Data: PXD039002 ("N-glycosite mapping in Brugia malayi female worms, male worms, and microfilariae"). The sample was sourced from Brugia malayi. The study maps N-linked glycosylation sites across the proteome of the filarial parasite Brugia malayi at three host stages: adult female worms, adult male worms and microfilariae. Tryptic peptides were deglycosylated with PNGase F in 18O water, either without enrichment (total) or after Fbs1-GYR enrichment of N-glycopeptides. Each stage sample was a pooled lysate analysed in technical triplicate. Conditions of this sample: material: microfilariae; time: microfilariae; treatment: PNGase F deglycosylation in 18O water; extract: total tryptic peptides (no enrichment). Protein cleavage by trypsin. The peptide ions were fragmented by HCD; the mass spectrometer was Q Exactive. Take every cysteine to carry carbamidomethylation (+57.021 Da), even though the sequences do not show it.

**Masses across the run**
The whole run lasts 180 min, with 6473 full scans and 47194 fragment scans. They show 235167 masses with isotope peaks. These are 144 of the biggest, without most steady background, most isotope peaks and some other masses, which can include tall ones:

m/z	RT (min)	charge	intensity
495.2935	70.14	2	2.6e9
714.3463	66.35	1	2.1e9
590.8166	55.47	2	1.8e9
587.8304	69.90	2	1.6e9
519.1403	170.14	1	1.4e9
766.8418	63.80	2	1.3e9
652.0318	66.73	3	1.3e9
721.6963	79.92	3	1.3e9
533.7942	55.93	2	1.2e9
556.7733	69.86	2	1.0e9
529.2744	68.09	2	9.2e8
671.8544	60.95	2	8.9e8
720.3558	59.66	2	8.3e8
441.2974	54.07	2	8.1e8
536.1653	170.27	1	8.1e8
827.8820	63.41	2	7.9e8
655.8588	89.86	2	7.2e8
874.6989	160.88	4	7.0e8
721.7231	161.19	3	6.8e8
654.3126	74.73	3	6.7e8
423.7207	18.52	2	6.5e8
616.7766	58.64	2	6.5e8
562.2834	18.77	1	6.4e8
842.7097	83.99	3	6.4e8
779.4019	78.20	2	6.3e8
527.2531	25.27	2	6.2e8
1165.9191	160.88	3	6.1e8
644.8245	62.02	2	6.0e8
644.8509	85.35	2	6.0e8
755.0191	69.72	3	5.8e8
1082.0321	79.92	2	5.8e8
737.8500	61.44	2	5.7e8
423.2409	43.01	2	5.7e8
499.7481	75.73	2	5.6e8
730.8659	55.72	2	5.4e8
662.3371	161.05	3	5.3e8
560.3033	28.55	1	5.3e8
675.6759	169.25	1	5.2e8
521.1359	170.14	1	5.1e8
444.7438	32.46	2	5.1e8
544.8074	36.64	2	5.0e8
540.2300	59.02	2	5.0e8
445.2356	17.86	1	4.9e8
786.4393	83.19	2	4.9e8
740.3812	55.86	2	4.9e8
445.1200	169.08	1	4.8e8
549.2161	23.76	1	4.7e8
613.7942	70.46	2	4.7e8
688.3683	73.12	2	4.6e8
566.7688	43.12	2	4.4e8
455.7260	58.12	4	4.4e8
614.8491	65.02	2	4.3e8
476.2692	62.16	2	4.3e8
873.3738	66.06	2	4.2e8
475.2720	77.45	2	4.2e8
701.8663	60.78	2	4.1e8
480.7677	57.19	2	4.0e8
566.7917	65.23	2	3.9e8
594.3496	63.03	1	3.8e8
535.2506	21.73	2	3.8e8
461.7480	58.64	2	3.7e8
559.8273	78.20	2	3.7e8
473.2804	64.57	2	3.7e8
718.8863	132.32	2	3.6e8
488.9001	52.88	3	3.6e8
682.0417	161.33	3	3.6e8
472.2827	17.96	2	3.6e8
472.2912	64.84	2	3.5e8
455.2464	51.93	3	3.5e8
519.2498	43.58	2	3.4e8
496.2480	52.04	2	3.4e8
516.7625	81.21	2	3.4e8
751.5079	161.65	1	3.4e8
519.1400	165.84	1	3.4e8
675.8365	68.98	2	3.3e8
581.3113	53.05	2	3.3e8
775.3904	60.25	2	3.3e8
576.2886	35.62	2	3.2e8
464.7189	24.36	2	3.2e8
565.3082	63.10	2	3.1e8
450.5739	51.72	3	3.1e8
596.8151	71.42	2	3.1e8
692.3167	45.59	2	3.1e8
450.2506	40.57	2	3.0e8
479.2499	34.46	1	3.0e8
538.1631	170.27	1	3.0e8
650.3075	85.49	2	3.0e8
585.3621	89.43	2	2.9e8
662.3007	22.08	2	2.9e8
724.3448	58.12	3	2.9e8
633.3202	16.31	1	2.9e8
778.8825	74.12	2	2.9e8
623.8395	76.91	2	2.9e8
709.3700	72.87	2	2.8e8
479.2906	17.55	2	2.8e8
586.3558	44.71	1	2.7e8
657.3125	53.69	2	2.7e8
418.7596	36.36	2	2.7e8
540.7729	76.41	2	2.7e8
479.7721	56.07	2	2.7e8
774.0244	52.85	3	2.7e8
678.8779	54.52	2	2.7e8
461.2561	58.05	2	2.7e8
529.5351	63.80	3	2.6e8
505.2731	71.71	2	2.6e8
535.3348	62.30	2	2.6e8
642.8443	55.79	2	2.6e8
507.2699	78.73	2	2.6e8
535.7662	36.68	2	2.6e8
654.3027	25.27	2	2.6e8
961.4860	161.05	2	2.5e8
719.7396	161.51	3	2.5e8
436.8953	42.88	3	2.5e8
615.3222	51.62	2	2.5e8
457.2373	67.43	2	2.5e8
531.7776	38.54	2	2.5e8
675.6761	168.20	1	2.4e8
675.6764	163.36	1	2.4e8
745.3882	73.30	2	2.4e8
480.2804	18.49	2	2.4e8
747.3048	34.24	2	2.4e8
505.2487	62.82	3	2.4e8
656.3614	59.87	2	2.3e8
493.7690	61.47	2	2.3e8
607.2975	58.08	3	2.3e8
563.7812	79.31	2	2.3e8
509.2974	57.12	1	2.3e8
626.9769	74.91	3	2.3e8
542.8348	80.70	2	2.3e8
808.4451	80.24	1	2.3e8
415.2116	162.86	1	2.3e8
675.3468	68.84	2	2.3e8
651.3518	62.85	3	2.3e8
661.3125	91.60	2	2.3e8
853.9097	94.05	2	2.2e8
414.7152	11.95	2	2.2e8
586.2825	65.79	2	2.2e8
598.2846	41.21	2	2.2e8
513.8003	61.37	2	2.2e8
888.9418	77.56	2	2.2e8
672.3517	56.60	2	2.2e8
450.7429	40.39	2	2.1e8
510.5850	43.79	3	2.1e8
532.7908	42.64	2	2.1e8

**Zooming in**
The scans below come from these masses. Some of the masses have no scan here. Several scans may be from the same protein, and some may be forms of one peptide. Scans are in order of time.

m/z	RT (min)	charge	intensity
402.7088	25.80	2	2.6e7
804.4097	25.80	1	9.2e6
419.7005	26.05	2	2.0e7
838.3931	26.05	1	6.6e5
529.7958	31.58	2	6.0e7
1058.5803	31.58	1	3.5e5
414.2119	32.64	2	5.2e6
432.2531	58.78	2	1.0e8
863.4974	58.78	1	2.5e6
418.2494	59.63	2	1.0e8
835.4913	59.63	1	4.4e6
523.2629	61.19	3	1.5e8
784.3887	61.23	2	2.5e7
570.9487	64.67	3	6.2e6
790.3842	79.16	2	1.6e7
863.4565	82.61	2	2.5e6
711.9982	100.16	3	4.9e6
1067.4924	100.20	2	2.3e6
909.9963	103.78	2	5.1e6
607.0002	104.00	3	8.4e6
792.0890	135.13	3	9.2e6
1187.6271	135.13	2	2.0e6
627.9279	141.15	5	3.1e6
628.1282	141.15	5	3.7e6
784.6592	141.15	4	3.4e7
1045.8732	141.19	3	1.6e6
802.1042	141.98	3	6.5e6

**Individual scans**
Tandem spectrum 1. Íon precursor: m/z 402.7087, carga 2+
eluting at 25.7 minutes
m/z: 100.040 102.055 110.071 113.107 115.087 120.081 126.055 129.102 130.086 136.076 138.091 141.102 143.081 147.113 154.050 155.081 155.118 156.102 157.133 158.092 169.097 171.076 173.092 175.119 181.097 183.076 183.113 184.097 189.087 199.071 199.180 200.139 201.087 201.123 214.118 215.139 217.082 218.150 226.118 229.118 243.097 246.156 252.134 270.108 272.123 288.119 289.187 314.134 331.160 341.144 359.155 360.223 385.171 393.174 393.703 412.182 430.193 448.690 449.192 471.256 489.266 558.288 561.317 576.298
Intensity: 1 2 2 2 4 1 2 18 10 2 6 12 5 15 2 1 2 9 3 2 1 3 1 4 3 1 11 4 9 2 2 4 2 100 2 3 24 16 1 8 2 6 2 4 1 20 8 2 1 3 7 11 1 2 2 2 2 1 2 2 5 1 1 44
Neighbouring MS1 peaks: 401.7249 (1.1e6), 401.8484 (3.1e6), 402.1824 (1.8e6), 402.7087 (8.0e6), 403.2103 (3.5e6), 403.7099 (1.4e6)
Annotation: 147.113 is y1 | 218.150 is y2 | 289.187 is y3 | 360.223 is y4 | 489.266 is y5 | 576.298 is y6 | 229.118 is b2 | 129.102 is y1-H2O | 130.086 is y1-NH3 | 200.139 is y2-H2O | 471.256 is y5-H2O | 558.288 is y6-H2O | 201.123 is a2 | 393.703 is prec-H2O++ | 115.087 is internal AA-CO | 143.081 is internal AA | 173.092 is internal EA-CO | 183.076 is internal EA-H2O | 189.087 is internal SE-CO | 199.071 is internal SE-H2O | 201.087 is internal EA | 214.118 is internal AAA | 217.082 is internal SE | 270.108 is internal SEA-H2O | 272.123 is internal EAA | 288.119 is internal SEA | 359.155 is internal SEAA | 102.055 is imm E
Best hit: DLSEAAAK [very strong]
From: Malate dehydrogenase (bma-mdh-2, A0A0H5SP26)

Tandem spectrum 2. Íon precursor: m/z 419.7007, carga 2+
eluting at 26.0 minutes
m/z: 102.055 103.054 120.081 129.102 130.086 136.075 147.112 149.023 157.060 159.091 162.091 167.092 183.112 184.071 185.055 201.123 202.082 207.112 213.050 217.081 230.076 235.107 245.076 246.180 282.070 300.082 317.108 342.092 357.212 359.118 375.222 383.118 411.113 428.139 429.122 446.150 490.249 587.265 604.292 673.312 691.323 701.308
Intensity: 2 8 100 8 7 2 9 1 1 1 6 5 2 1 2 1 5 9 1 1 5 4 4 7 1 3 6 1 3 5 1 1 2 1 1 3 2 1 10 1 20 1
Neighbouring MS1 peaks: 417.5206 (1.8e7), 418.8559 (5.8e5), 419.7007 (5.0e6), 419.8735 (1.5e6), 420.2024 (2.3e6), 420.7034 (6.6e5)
Annotation: 147.112 is y1 | 246.180 is y2 | 375.222 is y3 | 490.249 is y4 | 604.292 is y5 | 691.323 is y6 | 235.107 is b2 | 129.102 is y1-H2O | 130.086 is y1-NH3 | 357.212 is y3-H2O | 587.265 is y5-NH3 | 673.312 is y6-H2O | 207.112 is a2 | 184.071 is internal SN-H2O | 202.082 is internal SN | 217.081 is internal DE-CO | 230.076 is internal ND | 245.076 is internal DE | 317.108 is internal SND | 359.118 is internal NDE | 446.150 is internal SNDE | 102.055 is imm E | 120.081 is imm F
Best hit: FSNDEVK [very strong]
From: Malate dehydrogenase (bma-mdh-2, A0A0H5SP26)

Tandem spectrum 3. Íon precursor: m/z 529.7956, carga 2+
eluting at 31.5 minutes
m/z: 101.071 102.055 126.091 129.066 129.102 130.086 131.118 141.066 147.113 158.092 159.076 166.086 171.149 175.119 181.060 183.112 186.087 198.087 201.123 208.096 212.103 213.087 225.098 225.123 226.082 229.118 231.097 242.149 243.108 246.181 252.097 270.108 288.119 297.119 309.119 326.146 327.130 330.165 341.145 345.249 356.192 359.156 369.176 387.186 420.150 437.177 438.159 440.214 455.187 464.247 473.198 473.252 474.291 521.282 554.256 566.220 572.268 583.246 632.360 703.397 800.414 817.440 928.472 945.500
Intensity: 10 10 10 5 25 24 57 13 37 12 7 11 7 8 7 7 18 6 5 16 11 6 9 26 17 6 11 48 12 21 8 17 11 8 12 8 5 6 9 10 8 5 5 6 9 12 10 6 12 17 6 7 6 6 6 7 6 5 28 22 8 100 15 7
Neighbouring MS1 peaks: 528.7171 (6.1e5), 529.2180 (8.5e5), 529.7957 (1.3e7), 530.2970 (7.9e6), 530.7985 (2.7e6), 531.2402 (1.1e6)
Annotation: 147.113 is y1 | 246.181 is y2 | 345.249 is y3 | 474.291 is y4 | 632.360 is y6 | 703.397 is y7 | 817.440 is y8 | 945.500 is y9 | 473.252 is y9++ | 242.149 is b2 | 356.192 is b3 | 129.102 is y1-H2O | 130.086 is y1-NH3 | 800.414 is y8-NH3 | 928.472 is y9-NH3 | 464.247 is y9-H2O++ | 225.123 is b2-NH3 | 521.282 is prec-NH3++ | 129.066 is internal AG | 141.066 is internal GT-H2O | 158.092 is internal NA-CO | 159.076 is internal GT | 186.087 is internal NA | 201.123 is internal EV-CO | 213.087 is internal TE-H2O | 229.118 is internal EV | 231.097 is internal TE | 243.108 is internal QN | 270.108 is internal GTE-H2O | 288.119 is internal GTE | 330.165 is internal TEV | 359.156 is internal AGTE | 387.186 is internal GTEV | 101.071 is imm Q | 102.055 is imm E
Best hit: IQNAGTEVVK [very strong]
From: Malate dehydrogenase (bma-mdh-2, A0A0H5SP26)

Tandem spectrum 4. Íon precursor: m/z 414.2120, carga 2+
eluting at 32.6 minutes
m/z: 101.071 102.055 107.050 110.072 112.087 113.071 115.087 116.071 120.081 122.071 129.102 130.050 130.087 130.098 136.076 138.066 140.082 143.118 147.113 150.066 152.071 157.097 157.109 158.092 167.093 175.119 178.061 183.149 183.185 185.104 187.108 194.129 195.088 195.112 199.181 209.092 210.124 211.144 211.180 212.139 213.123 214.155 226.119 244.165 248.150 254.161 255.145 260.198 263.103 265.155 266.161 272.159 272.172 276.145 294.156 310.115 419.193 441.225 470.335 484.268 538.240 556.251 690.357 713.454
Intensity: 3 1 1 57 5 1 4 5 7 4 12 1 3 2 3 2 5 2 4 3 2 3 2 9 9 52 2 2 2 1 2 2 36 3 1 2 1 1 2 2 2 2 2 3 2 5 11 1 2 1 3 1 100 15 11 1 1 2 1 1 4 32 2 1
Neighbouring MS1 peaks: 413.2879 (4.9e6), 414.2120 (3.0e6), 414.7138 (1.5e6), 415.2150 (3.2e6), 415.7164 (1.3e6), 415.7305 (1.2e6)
Annotation: 175.119 is y1 | 272.172 is y2 | 690.357 is y6 | 195.088 is b2 | 294.156 is b3 | 441.225 is b4 | 556.251 is b5 | 157.109 is y1-H2O | 158.092 is y1-NH3 | 254.161 is y2-H2O | 255.145 is y2-NH3 | 276.145 is b3-H2O | 538.240 is b5-H2O | 167.093 is a2 | 266.161 is a3 | 129.102 is internal GV-CO | 157.097 is internal GV | 263.103 is internal FD | 419.193 is internal GVFD | 110.072 is imm H | 112.087 is imm R-NH3 | 120.081 is imm F
Best hit: HGVFDPR [very strong]
From: Malate dehydrogenase (bma-mdh-2, A0A0H5SP26)

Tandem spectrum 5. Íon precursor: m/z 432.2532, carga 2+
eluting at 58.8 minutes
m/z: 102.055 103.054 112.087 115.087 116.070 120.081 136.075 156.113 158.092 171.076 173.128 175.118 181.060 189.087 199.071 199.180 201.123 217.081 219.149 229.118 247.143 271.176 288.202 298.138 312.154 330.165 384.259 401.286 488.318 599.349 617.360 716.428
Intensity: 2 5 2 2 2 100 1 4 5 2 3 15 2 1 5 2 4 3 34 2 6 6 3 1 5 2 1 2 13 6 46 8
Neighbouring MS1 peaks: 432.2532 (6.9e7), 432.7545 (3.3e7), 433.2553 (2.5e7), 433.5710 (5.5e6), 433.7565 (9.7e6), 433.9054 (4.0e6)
Annotation: 175.118 is y1 | 288.202 is y2 | 401.286 is y3 | 488.318 is y4 | 617.360 is y5 | 716.428 is y6 | 247.143 is b2 | 158.092 is y1-NH3 | 271.176 is y2-NH3 | 384.259 is y3-NH3 | 599.349 is y5-H2O | 219.149 is a2 | 173.128 is internal SL-CO | 189.087 is internal ES-CO | 199.071 is internal ES-H2O | 201.123 is internal SL | 217.081 is internal ES | 229.118 is internal VE | 312.154 is internal ESL-H2O | 330.165 is internal ESL | 102.055 is imm E | 112.087 is imm R-NH3 | 120.081 is imm F
Best hit: FVESLLR [very strong]
From: Malate dehydrogenase (bma-mdh-2, A0A0H5SP26)

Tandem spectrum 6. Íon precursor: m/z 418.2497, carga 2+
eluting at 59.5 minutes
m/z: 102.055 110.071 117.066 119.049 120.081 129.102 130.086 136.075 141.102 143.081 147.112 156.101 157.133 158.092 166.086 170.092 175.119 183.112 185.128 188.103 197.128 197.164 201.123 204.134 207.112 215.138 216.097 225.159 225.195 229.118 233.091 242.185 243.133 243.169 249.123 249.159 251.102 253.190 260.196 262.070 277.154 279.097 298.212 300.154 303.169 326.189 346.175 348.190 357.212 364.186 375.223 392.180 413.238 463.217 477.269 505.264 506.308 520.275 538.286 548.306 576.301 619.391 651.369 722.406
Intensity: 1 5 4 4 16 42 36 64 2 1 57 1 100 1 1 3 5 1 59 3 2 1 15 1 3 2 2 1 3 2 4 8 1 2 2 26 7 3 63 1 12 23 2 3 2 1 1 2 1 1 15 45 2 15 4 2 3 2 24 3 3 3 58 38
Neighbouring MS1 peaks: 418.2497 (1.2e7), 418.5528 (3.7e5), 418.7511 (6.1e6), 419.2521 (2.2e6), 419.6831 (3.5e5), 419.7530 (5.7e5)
Annotation: 147.112 is y1 | 260.196 is y2 | 375.223 is y3 | 538.286 is y4 | 651.369 is y5 | 326.189 is y5++ | 722.406 is y6 | 185.128 is b2 | 298.212 is b3 | 576.301 is b5 | 129.102 is y1-H2O | 130.086 is y1-NH3 | 242.185 is y2-H2O | 243.169 is y2-NH3 | 357.212 is y3-H2O | 520.275 is y4-H2O | 157.133 is a2 | 548.306 is a5 | 201.123 is internal DI-CO | 229.118 is internal DI | 249.159 is internal LY-CO | 251.102 is internal YD-CO | 277.154 is internal LY | 279.097 is internal YD | 348.190 is internal ALY | 392.180 is internal LYD | 463.217 is internal ALYD | 505.264 is internal LYDI | 136.075 is imm Y
Best hit: LALYDIK [very strong]
From: Malate dehydrogenase (bma-mdh-2, A0A0H5SP26)

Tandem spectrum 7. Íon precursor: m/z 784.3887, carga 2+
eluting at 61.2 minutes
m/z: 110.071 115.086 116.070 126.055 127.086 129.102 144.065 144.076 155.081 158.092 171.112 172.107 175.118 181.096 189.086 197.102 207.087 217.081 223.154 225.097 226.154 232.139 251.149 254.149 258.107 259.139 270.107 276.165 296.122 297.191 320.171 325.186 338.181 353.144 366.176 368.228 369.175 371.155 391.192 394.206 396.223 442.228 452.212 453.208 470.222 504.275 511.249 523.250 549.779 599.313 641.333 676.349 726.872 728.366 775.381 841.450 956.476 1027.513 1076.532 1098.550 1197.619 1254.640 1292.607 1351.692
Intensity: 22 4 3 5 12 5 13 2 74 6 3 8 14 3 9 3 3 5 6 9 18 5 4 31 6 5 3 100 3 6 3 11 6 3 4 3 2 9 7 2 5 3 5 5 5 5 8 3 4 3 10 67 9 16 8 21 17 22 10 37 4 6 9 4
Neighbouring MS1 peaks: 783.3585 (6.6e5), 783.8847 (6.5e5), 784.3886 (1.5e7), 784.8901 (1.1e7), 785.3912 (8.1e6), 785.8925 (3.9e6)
Annotation: 175.118 is y1 | 276.165 is y2 | 391.192 is y3 | 504.275 is y4 | 641.333 is y5 | 728.366 is y6 | 841.450 is y7 | 956.476 is y8 | 1027.513 is y9 | 1098.550 is y10 | 549.779 is y10++ | 1197.619 is y11 | 599.313 is y11++ | 1254.640 is y12 | 1351.692 is y13 | 676.349 is y13++ | 726.872 is y14++ | 217.081 is b2 | 371.155 is b4 | 470.222 is b5 | 1292.607 is b13 | 158.092 is y1-NH3 | 259.139 is y2-NH3 | 296.122 is b3-H2O | 353.144 is b4-H2O | 452.212 is b5-H2O | 523.250 is b6-H2O | 189.086 is a2 | 442.228 is a5 | 775.381 is prec-H2O++ | 127.086 is internal PG-CO | 155.081 is internal PG | 171.112 is internal VA | 197.102 is internal SH-CO | 207.087 is internal SH-H2O | 223.154 is internal HI-CO | 225.097 is internal SH | 251.149 is internal HI | 254.149 is internal PGV | 258.107 is internal AAD | 320.171 is internal LSH-H2O | 325.186 is internal PGVA | 338.181 is internal LSH | 366.176 is internal HID | 396.223 is internal PGVAA | 453.208 is internal DLSH | 511.249 is internal PGVAAD | 110.071 is imm H
Best hit: DTPGVAADLSHIDTR [very strong]
From: Malate dehydrogenase (bma-mdh-2, A0A0H5SP26)

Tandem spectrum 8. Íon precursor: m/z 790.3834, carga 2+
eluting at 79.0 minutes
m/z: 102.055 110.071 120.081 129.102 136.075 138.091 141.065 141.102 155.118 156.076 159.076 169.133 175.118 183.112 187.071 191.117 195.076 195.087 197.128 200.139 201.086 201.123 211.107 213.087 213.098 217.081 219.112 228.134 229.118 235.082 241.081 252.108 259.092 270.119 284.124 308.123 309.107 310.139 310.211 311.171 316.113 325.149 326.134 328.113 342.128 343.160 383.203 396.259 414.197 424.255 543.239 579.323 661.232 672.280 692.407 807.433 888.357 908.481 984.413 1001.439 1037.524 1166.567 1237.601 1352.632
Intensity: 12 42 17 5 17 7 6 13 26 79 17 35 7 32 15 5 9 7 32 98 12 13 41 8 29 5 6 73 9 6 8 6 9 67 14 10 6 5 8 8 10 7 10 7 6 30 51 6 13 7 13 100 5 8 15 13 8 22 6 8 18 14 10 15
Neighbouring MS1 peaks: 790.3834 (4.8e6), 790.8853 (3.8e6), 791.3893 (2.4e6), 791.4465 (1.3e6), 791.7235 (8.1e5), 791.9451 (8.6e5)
Annotation: 156.076 is y1 | 213.098 is y2 | 270.119 is y3 | 383.203 is y4 | 579.323 is y6 | 692.407 is y7 | 807.433 is y8 | 908.481 is y9 | 1037.524 is y10 | 1166.567 is y11 | 1237.601 is y12 | 1352.632 is y13 | 228.134 is b2 | 343.160 is b3 | 414.197 is b4 | 543.239 is b5 | 672.280 is b6 | 888.357 is b8 | 1001.439 is b9 | 195.087 is y2-H2O | 252.108 is y3-H2O | 211.107 is b2-NH3 | 325.149 is b3-H2O | 326.134 is b3-NH3 | 984.413 is b9-NH3 | 200.139 is a2 | 159.076 is internal DA-CO | 169.133 is internal PV-CO | 187.071 is internal DA | 197.128 is internal PV | 201.086 is internal AE | 201.123 is internal LD-CO | 217.081 is internal TD | 229.118 is internal LD | 241.081 is internal EE-H2O | 259.092 is internal EE | 310.211 is internal IPV | 316.113 is internal DAE | 424.255 is internal PVIGG | 102.055 is imm E | 110.071 is imm H
Best hit: NLDAEETDIPVIGGH [very strong]
From: Malate dehydrogenase (bma-mdh-2, A0A0H5SP26)

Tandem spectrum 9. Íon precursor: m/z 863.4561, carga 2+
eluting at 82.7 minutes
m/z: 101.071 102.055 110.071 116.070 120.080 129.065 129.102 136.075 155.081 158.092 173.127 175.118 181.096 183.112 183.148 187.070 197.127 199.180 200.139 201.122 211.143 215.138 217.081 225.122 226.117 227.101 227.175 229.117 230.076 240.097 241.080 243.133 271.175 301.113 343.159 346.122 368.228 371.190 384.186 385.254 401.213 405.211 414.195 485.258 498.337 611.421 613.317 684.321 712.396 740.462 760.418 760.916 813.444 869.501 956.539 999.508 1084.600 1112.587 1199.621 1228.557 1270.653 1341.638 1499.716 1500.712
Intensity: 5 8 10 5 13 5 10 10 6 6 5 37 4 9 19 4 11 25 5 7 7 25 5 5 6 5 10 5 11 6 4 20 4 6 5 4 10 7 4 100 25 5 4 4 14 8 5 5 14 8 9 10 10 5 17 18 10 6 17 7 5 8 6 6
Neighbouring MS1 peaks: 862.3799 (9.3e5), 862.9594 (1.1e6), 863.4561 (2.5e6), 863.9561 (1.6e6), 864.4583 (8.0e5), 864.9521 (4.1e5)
Annotation: 175.118 is y1 | 385.254 is y3 | 498.337 is y4 | 611.421 is y5 | 740.462 is y6 | 869.501 is y7 | 956.539 is y8 | 1084.600 is y9 | 1199.621 is y10 | 1270.653 is y11 | 1499.716 is y13 | 227.175 is b2 | 1228.557 is b11 | 1341.638 is b12 | 158.092 is y1-NH3 | 271.175 is y2-NH3 | 368.228 is y3-NH3 | 199.180 is a2 | 183.148 is internal IP-CO | 187.070 is internal AD | 201.122 is internal LD-CO | 211.143 is internal IP | 215.138 is internal EL-CO | 217.081 is internal SE | 225.122 is internal EL-H2O | 229.117 is internal LD | 230.076 is internal DN | 243.133 is internal EL | 301.113 is internal DNA | 343.159 is internal LDN | 346.122 is internal SEE | 414.195 is internal LDNA | 485.258 is internal EELI | 101.071 is imm Q | 102.055 is imm E | 1500.712 is y13 M+1
Best hit: ILDNADQSEELIPIR [very strong]
From: BMA-SNFC-5 (bma-snfc-5, A0A0J9Y1C7)

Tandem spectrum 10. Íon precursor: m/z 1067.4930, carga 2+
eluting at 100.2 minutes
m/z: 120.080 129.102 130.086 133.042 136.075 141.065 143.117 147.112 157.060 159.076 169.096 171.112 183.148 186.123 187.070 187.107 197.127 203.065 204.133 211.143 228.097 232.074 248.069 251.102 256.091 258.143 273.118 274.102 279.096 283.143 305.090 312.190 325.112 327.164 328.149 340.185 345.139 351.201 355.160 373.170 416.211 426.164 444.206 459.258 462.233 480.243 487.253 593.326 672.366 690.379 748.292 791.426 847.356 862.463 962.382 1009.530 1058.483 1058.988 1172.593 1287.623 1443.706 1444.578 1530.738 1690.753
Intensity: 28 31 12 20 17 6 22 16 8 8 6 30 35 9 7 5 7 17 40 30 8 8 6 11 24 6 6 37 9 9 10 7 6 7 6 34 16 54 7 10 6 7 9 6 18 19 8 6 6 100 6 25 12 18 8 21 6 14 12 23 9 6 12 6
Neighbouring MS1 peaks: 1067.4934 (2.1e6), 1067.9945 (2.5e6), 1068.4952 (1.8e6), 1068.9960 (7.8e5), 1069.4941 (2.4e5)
Annotation: 147.112 is y1 | 204.133 is y2 | 351.201 is y3 | 480.243 is y4 | 593.326 is y5 | 690.379 is y6 | 791.426 is y7 | 862.463 is y8 | 1009.530 is y9 | 1172.593 is y10 | 1287.623 is y11 | 1443.706 is y13 | 1530.738 is y14 | 171.112 is b2 | 258.143 is b3 | 373.170 is b4 | 444.206 is b5 | 748.292 is b8 | 847.356 is b9 | 962.382 is b10 | 129.102 is y1-H2O | 130.086 is y1-NH3 | 186.123 is y2-H2O | 187.107 is y2-NH3 | 462.233 is y4-H2O | 672.366 is y6-H2O | 355.160 is b4-H2O | 143.117 is a2 | 416.211 is a5 | 1058.483 is prec-H2O++ | 141.065 is internal AS-H2O | 159.076 is internal AS | 183.148 is internal PL-CO | 187.070 is internal DA | 203.065 is internal SD | 211.143 is internal PL | 232.074 is internal AC | 248.069 is internal CS | 251.102 is internal DY-CO | 256.091 is internal ASD-H2O | 274.102 is internal ASD | 279.096 is internal DY | 305.090 is internal CSG | 312.190 is internal TPL | 340.185 is internal PLE | 345.139 is internal ASDA | 426.164 is internal DYF | 487.253 is internal PLEF | 120.080 is imm F | 133.042 is imm C(cam) | 136.075 is imm Y | 1058.988 is prec-H2O++ M+1
Best hit: VASDACSGVDYFATPLEFGK [very strong]
From: Malate dehydrogenase (bma-mdh-2, A0A0H5SP26)

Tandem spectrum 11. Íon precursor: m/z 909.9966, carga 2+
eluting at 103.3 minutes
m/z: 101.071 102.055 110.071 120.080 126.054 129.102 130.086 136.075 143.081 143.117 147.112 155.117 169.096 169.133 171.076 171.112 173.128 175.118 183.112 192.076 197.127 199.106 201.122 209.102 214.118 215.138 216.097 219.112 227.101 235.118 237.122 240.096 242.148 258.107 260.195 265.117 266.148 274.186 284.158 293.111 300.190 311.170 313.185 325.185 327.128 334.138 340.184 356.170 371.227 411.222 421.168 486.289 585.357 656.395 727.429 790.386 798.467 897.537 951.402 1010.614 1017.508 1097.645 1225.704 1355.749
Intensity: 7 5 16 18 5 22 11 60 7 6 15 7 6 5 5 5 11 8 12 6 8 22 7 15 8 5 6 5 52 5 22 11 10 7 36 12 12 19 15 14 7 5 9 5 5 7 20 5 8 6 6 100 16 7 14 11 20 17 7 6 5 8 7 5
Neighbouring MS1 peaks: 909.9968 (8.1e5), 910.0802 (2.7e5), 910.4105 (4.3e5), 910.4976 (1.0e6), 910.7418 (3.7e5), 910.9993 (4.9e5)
Annotation: 147.112 is y1 | 260.195 is y2 | 486.289 is y4 | 585.357 is y5 | 656.395 is y6 | 727.429 is y7 | 798.467 is y8 | 897.537 is y9 | 1010.614 is y10 | 1097.645 is y11 | 1225.704 is y12 | 201.122 is b2 | 129.102 is y1-H2O | 130.086 is y1-NH3 | 371.227 is y3-H2O | 183.112 is b2-H2O | 284.158 is b3-H2O | 173.128 is a2 | 143.081 is internal AA | 143.117 is internal VA-CO | 169.133 is internal VP-CO | 171.112 is internal VA | 197.127 is internal VP | 199.106 is internal PE-CO | 214.118 is internal AAA | 216.097 is internal QS | 227.101 is internal PE | 237.122 is internal TY-CO | 240.096 is internal EQ-H2O | 242.148 is internal VAA | 258.107 is internal EQ | 265.117 is internal TY | 293.111 is internal YE | 300.190 is internal SLV | 313.185 is internal VAAA | 340.184 is internal PEL | 421.168 is internal YEQ | 101.071 is imm Q | 102.055 is imm E | 136.075 is imm Y
Best hit: LSTYEQSLVAAAVPELK [very strong]
From: Malate dehydrogenase (bma-mdh-2, A0A0H5SP26)

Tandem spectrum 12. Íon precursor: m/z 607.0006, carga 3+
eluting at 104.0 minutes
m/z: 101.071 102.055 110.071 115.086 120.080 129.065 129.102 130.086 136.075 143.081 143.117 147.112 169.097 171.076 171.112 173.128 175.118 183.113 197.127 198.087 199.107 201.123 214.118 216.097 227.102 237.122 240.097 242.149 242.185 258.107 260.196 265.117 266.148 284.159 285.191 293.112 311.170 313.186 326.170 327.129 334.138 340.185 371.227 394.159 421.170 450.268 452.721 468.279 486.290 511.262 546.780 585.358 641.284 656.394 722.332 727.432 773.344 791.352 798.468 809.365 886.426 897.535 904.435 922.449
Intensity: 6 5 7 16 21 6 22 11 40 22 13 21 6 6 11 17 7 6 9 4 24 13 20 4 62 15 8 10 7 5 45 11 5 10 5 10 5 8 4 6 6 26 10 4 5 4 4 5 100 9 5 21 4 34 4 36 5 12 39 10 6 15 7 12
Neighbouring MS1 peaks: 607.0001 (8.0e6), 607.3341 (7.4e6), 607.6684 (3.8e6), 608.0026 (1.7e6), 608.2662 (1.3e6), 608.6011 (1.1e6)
Same neutral mass as scan 11, in a different charge state. Shared peaks include scan 11's y1, y2, y4, y5, y6, y7, y8 and y9.
Annotation: 147.112 is y1 | 260.196 is y2 | 486.290 is y4 | 585.358 is y5 | 656.394 is y6 | 727.432 is y7 | 798.468 is y8 | 897.535 is y9 | 201.123 is b2 | 722.332 is b6 | 809.365 is b7 | 922.449 is b8 | 129.102 is y1-H2O | 130.086 is y1-NH3 | 242.185 is y2-H2O | 371.227 is y3-H2O | 468.279 is y4-H2O | 183.113 is b2-H2O | 284.159 is b3-H2O | 791.352 is b7-H2O | 904.435 is b8-H2O | 173.128 is a2 | 115.086 is internal AA-CO | 143.081 is internal AA | 143.117 is internal VA-CO | 171.112 is internal VA | 197.127 is internal VP | 198.087 is internal QS-H2O | 199.107 is internal PE-CO | 214.118 is internal AAA | 216.097 is internal QS | 227.102 is internal PE | 237.122 is internal TY-CO | 240.097 is internal EQ-H2O | 242.149 is internal VAA | 258.107 is internal EQ | 265.117 is internal TY | 293.112 is internal YE | 313.186 is internal VAAA | 326.170 is internal VPE | 340.185 is internal PEL | 394.159 is internal TYE | 421.170 is internal YEQ | 101.071 is imm Q | 102.055 is imm E | 136.075 is imm Y
Best hit: LSTYEQSLVAAAVPELK [very strong]
From: Malate dehydrogenase (bma-mdh-2, A0A0H5SP26)

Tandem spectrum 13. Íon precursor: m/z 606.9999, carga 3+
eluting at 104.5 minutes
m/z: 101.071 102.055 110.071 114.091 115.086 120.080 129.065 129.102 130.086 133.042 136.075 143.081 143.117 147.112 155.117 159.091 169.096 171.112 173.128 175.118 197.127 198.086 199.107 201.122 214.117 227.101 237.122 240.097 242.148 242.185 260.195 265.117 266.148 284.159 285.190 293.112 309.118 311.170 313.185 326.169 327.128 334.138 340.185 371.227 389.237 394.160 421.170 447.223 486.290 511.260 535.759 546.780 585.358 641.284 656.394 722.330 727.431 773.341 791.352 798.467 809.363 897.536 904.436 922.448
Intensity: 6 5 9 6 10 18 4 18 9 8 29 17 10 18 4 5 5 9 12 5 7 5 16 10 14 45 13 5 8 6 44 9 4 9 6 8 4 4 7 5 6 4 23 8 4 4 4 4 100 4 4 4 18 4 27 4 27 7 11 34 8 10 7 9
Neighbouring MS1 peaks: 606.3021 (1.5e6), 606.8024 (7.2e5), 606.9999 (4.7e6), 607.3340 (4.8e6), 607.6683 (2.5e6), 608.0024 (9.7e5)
Same neutral mass as scan 11, in a different charge state. Recurring here: scan 11's y1, y2, y4, y5, y6, y7, y8 and y9.
Annotation: 147.112 is y1 | 260.195 is y2 | 389.237 is y3 | 486.290 is y4 | 585.358 is y5 | 656.394 is y6 | 727.431 is y7 | 798.467 is y8 | 897.536 is y9 | 201.122 is b2 | 722.330 is b6 | 809.363 is b7 | 922.448 is b8 | 129.102 is y1-H2O | 130.086 is y1-NH3 | 242.185 is y2-H2O | 371.227 is y3-H2O | 284.159 is b3-H2O | 447.223 is b4-H2O | 791.352 is b7-H2O | 904.436 is b8-H2O | 173.128 is a2 | 115.086 is internal AA-CO | 143.081 is internal AA | 143.117 is internal VA-CO | 171.112 is internal VA | 197.127 is internal VP | 199.107 is internal PE-CO | 214.117 is internal AAA | 227.101 is internal PE | 237.122 is internal TY-CO | 242.148 is internal VAA | 265.117 is internal TY | 293.112 is internal YE | 313.185 is internal VAAA | 326.169 is internal VPE | 340.185 is internal PEL | 394.160 is internal TYE | 421.170 is internal YEQ | 101.071 is imm Q | 102.055 is imm E | 136.075 is imm Y
Best hit: LSTYEQSLVAAAVPELK [very strong]
From: Malate dehydrogenase (bma-mdh-2, A0A0H5SP26)

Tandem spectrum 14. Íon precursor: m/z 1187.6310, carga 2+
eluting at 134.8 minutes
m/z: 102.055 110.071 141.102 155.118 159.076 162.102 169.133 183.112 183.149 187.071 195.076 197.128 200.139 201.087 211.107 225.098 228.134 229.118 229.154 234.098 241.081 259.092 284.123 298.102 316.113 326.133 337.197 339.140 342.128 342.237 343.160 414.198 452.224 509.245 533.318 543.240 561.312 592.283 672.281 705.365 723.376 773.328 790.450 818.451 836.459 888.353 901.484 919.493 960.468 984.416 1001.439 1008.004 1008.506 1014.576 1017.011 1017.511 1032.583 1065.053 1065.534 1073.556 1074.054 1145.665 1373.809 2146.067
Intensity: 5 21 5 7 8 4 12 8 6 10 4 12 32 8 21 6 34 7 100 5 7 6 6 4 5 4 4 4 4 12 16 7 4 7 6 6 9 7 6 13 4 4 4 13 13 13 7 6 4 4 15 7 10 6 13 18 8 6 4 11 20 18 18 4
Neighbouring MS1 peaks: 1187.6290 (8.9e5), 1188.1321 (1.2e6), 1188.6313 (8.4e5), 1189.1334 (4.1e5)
Relative to scan 8, the neutral mass is about 794.50 Da heavier. The peaks in common include that scan's b2, b3, b4, b5, b6, b8 and b9. Moved by the same mass: scan 8's y6 to 1373.809 (y14 here).
Annotation: 229.154 is y2 | 342.237 is y3 | 1373.809 is y14 | 1074.054 is y21++ | 228.134 is b2 | 343.160 is b3 | 414.198 is b4 | 543.240 is b5 | 672.281 is b6 | 773.328 is b7 | 888.353 is b8 | 1001.439 is b9 | 960.468 is b19++ | 1017.011 is b20++ | 1073.556 is b21++ | 211.107 is b2-NH3 | 326.133 is b3-NH3 | 984.416 is b9-NH3 | 1008.004 is b20-H2O++ | 1008.506 is b20-NH3++ | 200.139 is a2 | 159.076 is internal DA-CO | 169.133 is internal PV-CO | 187.071 is internal DA | 197.128 is internal PV | 201.087 is internal AE | 225.098 is internal HS | 229.118 is internal LD | 241.081 is internal EE-H2O | 259.092 is internal EE | 298.102 is internal DAE-H2O | 316.113 is internal DAE | 339.140 is internal GGHS | 561.312 is internal PVIGGH | 102.055 is imm E | 110.071 is imm H | 1017.511 is b20++ M+1
Best hit: NLDAEETDIPVIGGHSGITIIPL [very strong]
From: Malate dehydrogenase (bma-mdh-2, A0A0H5SP26)

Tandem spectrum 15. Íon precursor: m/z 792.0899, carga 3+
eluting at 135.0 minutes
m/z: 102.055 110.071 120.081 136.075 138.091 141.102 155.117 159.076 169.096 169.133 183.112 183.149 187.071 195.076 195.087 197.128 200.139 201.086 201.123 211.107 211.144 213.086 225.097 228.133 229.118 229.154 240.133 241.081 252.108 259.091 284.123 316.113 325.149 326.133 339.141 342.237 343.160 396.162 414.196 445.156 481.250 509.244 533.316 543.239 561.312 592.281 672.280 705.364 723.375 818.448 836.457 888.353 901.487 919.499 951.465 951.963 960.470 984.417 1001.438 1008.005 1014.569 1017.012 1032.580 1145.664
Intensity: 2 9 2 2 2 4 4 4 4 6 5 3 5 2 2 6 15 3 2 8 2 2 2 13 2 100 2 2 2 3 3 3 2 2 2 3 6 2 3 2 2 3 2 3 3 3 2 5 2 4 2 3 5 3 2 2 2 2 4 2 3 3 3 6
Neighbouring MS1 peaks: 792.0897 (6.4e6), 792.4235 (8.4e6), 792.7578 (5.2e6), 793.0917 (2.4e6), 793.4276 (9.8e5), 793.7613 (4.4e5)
Same neutral mass as scan 14, in a different charge state and at about the same time. The peaks in common include scan 14's b5, b6, b8, b9, b19++, b20++, y2 and y3.
Annotation: 229.154 is y2 | 342.237 is y3 | 228.133 is b2 | 343.160 is b3 | 414.196 is b4 | 543.239 is b5 | 672.280 is b6 | 888.353 is b8 | 1001.438 is b9 | 960.470 is b19++ | 1017.012 is b20++ | 211.144 is y2-H2O | 211.107 is b2-NH3 | 325.149 is b3-H2O | 326.133 is b3-NH3 | 984.417 is b9-NH3 | 951.465 is b19-H2O++ | 1008.005 is b20-H2O++ | 200.139 is a2 | 159.076 is internal DA-CO | 169.133 is internal PV-CO | 187.071 is internal DA | 195.087 is internal GH | 197.128 is internal PV | 201.086 is internal AE | 201.123 is internal LD-CO | 225.097 is internal HS | 229.118 is internal LD | 241.081 is internal EE-H2O | 252.108 is internal GGH | 259.091 is internal EE | 316.113 is internal DAE | 339.141 is internal GGHS | 445.156 is internal DAEE | 561.312 is internal PVIGGH | 102.055 is imm E | 110.071 is imm H | 951.963 is b19-H2O++ M+1
Best hit: NLDAEETDIPVIGGHSGITIIPL [strong]
From: Malate dehydrogenase (bma-mdh-2, A0A0H5SP26)

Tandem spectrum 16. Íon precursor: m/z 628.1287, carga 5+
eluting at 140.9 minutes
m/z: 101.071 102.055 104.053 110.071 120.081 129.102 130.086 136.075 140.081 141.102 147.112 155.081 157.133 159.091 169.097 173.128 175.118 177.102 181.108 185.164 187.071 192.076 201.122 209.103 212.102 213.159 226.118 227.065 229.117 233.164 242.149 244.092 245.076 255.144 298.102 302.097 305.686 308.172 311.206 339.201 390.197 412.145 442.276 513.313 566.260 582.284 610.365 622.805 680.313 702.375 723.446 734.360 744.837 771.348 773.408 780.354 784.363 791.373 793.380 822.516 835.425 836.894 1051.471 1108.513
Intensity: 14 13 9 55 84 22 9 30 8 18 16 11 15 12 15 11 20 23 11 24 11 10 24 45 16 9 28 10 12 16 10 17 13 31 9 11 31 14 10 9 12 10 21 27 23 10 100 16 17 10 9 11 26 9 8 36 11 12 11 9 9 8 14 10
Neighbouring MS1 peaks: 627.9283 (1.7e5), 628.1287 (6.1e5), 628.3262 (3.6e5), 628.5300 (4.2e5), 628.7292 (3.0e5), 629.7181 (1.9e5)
Annotation: 175.118 is y1 | 442.276 is y4 | 513.313 is y5 | 610.365 is y6 | 305.686 is y6++ | 723.446 is y7 | 822.516 is y8 | 209.103 is b2 | 308.172 is b3 | 791.373 is b8 | 566.260 is b11++ | 622.805 is b12++ | 680.313 is b13++ | 744.837 is b14++ | 780.354 is b15++ | 836.894 is b16++ | 1051.471 is b20++ | 255.144 is y2-NH3 | 771.348 is b15-H2O++ | 181.108 is a2 | 141.102 is internal PA-CO | 169.097 is internal PA | 173.128 is internal VT-CO | 185.164 is internal IV-CO | 187.071 is internal DA | 201.122 is internal VT | 212.102 is internal PN | 213.159 is internal IV | 226.118 is internal PAG | 227.065 is internal DE-H2O | 229.117 is internal LD | 242.149 is internal LQ | 244.092 is internal NE | 245.076 is internal DE | 302.097 is internal DAD | 339.201 is internal IPAG | 101.071 is imm Q | 102.055 is imm E | 110.071 is imm H
Best hit: AHVTGHTSPNELDEALQDADIVVIPAGLPR selected as M+1 [very strong]
From: Malate dehydrogenase (bma-mdh-2, A0A0H5SP26)

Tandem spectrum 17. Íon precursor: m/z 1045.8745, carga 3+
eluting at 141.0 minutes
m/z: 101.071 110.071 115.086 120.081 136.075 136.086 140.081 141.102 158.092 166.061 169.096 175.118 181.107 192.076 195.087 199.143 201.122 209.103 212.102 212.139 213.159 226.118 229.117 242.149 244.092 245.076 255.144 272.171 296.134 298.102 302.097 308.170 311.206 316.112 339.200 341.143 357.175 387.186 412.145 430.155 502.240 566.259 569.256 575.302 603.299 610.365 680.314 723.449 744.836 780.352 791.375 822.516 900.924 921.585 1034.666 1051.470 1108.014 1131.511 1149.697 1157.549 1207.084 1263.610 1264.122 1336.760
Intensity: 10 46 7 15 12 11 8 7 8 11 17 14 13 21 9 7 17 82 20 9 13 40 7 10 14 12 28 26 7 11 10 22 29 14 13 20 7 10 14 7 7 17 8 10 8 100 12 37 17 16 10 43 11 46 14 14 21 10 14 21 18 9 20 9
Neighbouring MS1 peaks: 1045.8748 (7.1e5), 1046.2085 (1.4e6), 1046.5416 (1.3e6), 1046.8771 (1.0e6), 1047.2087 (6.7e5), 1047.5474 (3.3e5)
Annotation: 175.118 is y1 | 272.171 is y2 | 610.365 is y6 | 723.449 is y7 | 822.516 is y8 | 921.585 is y9 | 1034.666 is y10 | 1149.697 is y11 | 209.103 is b2 | 308.170 is b3 | 603.299 is b6 | 791.375 is b8 | 1131.511 is b11 | 566.259 is b11++ | 680.314 is b13++ | 744.836 is b14++ | 780.352 is b15++ | 900.924 is b17++ | 1051.470 is b20++ | 1108.014 is b21++ | 1157.549 is b22++ | 1207.084 is b23++ | 1263.610 is b24++ | 158.092 is y1-NH3 | 255.144 is y2-NH3 | 387.186 is b8-H2O++ | 181.107 is a2 | 575.302 is a6 | 141.102 is internal PA-CO | 169.096 is internal PA | 195.087 is internal GH | 199.143 is internal VV | 201.122 is internal VT | 212.102 is internal PN | 213.159 is internal IV | 226.118 is internal PAG | 229.117 is internal LD | 242.149 is internal LQ | 244.092 is internal NE | 245.076 is internal DE | 296.134 is internal TGH | 298.102 is internal DEA-H2O | 302.097 is internal DAD | 316.112 is internal DEA | 339.200 is internal IPAG | 341.143 is internal PNE | 357.175 is internal NEL | 430.155 is internal QDAD | 569.256 is internal PNELD | 101.071 is imm Q | 110.071 is imm H | 1264.122 is b24++ M+1
Best hit: AHVTGHTSPNELDEALQDADIVVIPAGLPR [very strong]
From: Malate dehydrogenase (bma-mdh-2, A0A0H5SP26)

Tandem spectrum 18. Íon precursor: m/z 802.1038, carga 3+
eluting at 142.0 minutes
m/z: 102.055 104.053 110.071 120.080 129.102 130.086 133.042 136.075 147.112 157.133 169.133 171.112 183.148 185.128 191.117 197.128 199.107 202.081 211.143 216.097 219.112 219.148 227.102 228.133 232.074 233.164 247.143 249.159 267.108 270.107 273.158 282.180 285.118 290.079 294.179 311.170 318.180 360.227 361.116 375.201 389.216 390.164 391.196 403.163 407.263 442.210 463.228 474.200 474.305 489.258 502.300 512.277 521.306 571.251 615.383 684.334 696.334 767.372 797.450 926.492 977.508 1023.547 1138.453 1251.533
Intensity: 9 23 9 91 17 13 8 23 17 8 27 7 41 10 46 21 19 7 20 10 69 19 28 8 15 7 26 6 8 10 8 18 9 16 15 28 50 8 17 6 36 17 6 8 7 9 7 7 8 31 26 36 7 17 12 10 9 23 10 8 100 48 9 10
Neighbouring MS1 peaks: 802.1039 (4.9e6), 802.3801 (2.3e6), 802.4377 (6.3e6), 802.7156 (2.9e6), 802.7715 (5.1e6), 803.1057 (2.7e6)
Annotation: 147.112 is y1 | 294.179 is y2 | 407.263 is y3 | 696.334 is y5 | 767.372 is y6 | 977.508 is y8 | 489.258 is y8++ | 219.112 is b2 | 318.180 is b3 | 389.216 is b4 | 502.300 is b5 | 615.383 is b6 | 129.102 is y1-H2O | 130.086 is y1-NH3 | 191.117 is a2 | 474.305 is a5 | 157.133 is internal AI-CO | 169.133 is internal PV-CO | 171.112 is internal VA | 183.148 is internal PI-CO | 185.128 is internal AI | 197.128 is internal PV | 202.081 is internal NS | 211.143 is internal PI | 216.097 is internal TN | 232.074 is internal AC | 282.180 is internal PIA | 290.079 is internal CE | 311.170 is internal NPV | 361.116 is internal ACE | 403.163 is internal CEI | 442.210 is internal PIAC | 474.200 is internal IACE | 571.251 is internal PIACE | 684.334 is internal PIACEI | 102.055 is imm E | 120.080 is imm F | 133.042 is imm C(cam)
Best hit: AFVAIITNPVNSTVPIACEIFK [very strong]
From: Malate dehydrogenase (bma-mdh-2, A0A0H5SP26)
Probably mixed in: VFIMENCDELMPEYLNFIK/3 at m/z 802.38, with 247.143 is b2 | 360.227 is b3 | 521.306 is y4 | 797.450 is y6 | 926.492 is y7 | 1023.547 is y8 | 1138.453 is b9 | 1251.533 is b10

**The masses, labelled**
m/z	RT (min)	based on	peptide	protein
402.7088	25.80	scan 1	DLSEAAAK	bma-mdh-2
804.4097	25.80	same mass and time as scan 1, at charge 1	DLSEAAAK	bma-mdh-2
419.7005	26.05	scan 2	FSNDEVK	bma-mdh-2
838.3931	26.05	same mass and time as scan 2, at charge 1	FSNDEVK	bma-mdh-2
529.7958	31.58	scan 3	IQNAGTEVVK	bma-mdh-2
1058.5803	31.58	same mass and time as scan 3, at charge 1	IQNAGTEVVK	bma-mdh-2
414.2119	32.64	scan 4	HGVFDPR	bma-mdh-2
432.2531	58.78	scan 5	FVESLLR	bma-mdh-2
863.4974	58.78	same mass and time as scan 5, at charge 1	FVESLLR	bma-mdh-2
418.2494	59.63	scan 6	LALYDIK	bma-mdh-2
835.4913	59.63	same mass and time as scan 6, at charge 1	LALYDIK	bma-mdh-2
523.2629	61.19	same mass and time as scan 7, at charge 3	DTPGVAADLSHIDTR	bma-mdh-2
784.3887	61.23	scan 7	DTPGVAADLSHIDTR	bma-mdh-2
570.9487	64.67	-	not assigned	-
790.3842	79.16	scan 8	NLDAEETDIPVIGGH	bma-mdh-2
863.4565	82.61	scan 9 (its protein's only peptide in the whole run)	ILDNADQSEELIPIR	bma-snfc-5 (rests on one peptide)
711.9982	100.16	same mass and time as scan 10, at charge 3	VASDACSGVDYFATPLEFGK	bma-mdh-2
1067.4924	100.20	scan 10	VASDACSGVDYFATPLEFGK	bma-mdh-2
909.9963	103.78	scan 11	LSTYEQSLVAAAVPELK	bma-mdh-2
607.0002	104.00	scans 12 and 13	LSTYEQSLVAAAVPELK	bma-mdh-2
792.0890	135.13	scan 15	NLDAEETDIPVIGGHSGITIIPL	bma-mdh-2
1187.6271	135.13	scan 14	NLDAEETDIPVIGGHSGITIIPL	bma-mdh-2
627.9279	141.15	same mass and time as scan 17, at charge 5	AHVTGHTSPNELDEALQDADIVVIPAGLPR	bma-mdh-2
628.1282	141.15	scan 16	AHVTGHTSPNELDEALQDADIVVIPAGLPR selected as M+1	bma-mdh-2
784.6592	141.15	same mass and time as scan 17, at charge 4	AHVTGHTSPNELDEALQDADIVVIPAGLPR	bma-mdh-2
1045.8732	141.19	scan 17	AHVTGHTSPNELDEALQDADIVVIPAGLPR	bma-mdh-2
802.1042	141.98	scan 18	AFVAIITNPVNSTVPIACEIFK	bma-mdh-2

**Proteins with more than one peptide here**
- Scans 1, 2, 3, 4, 5, 6, 7, 8, 10, 11, 12, 13, 14, 15, 16, 17 and 18: 13 peptides of Malate dehydrogenase (bma-mdh-2, A0A0H5SP26). These scans cover residues 95-146, 165-172, 177-198, 200-206, 228-250, 260-266, 272-281, 300-306, 319-338 and 350-366 of its 378 residues.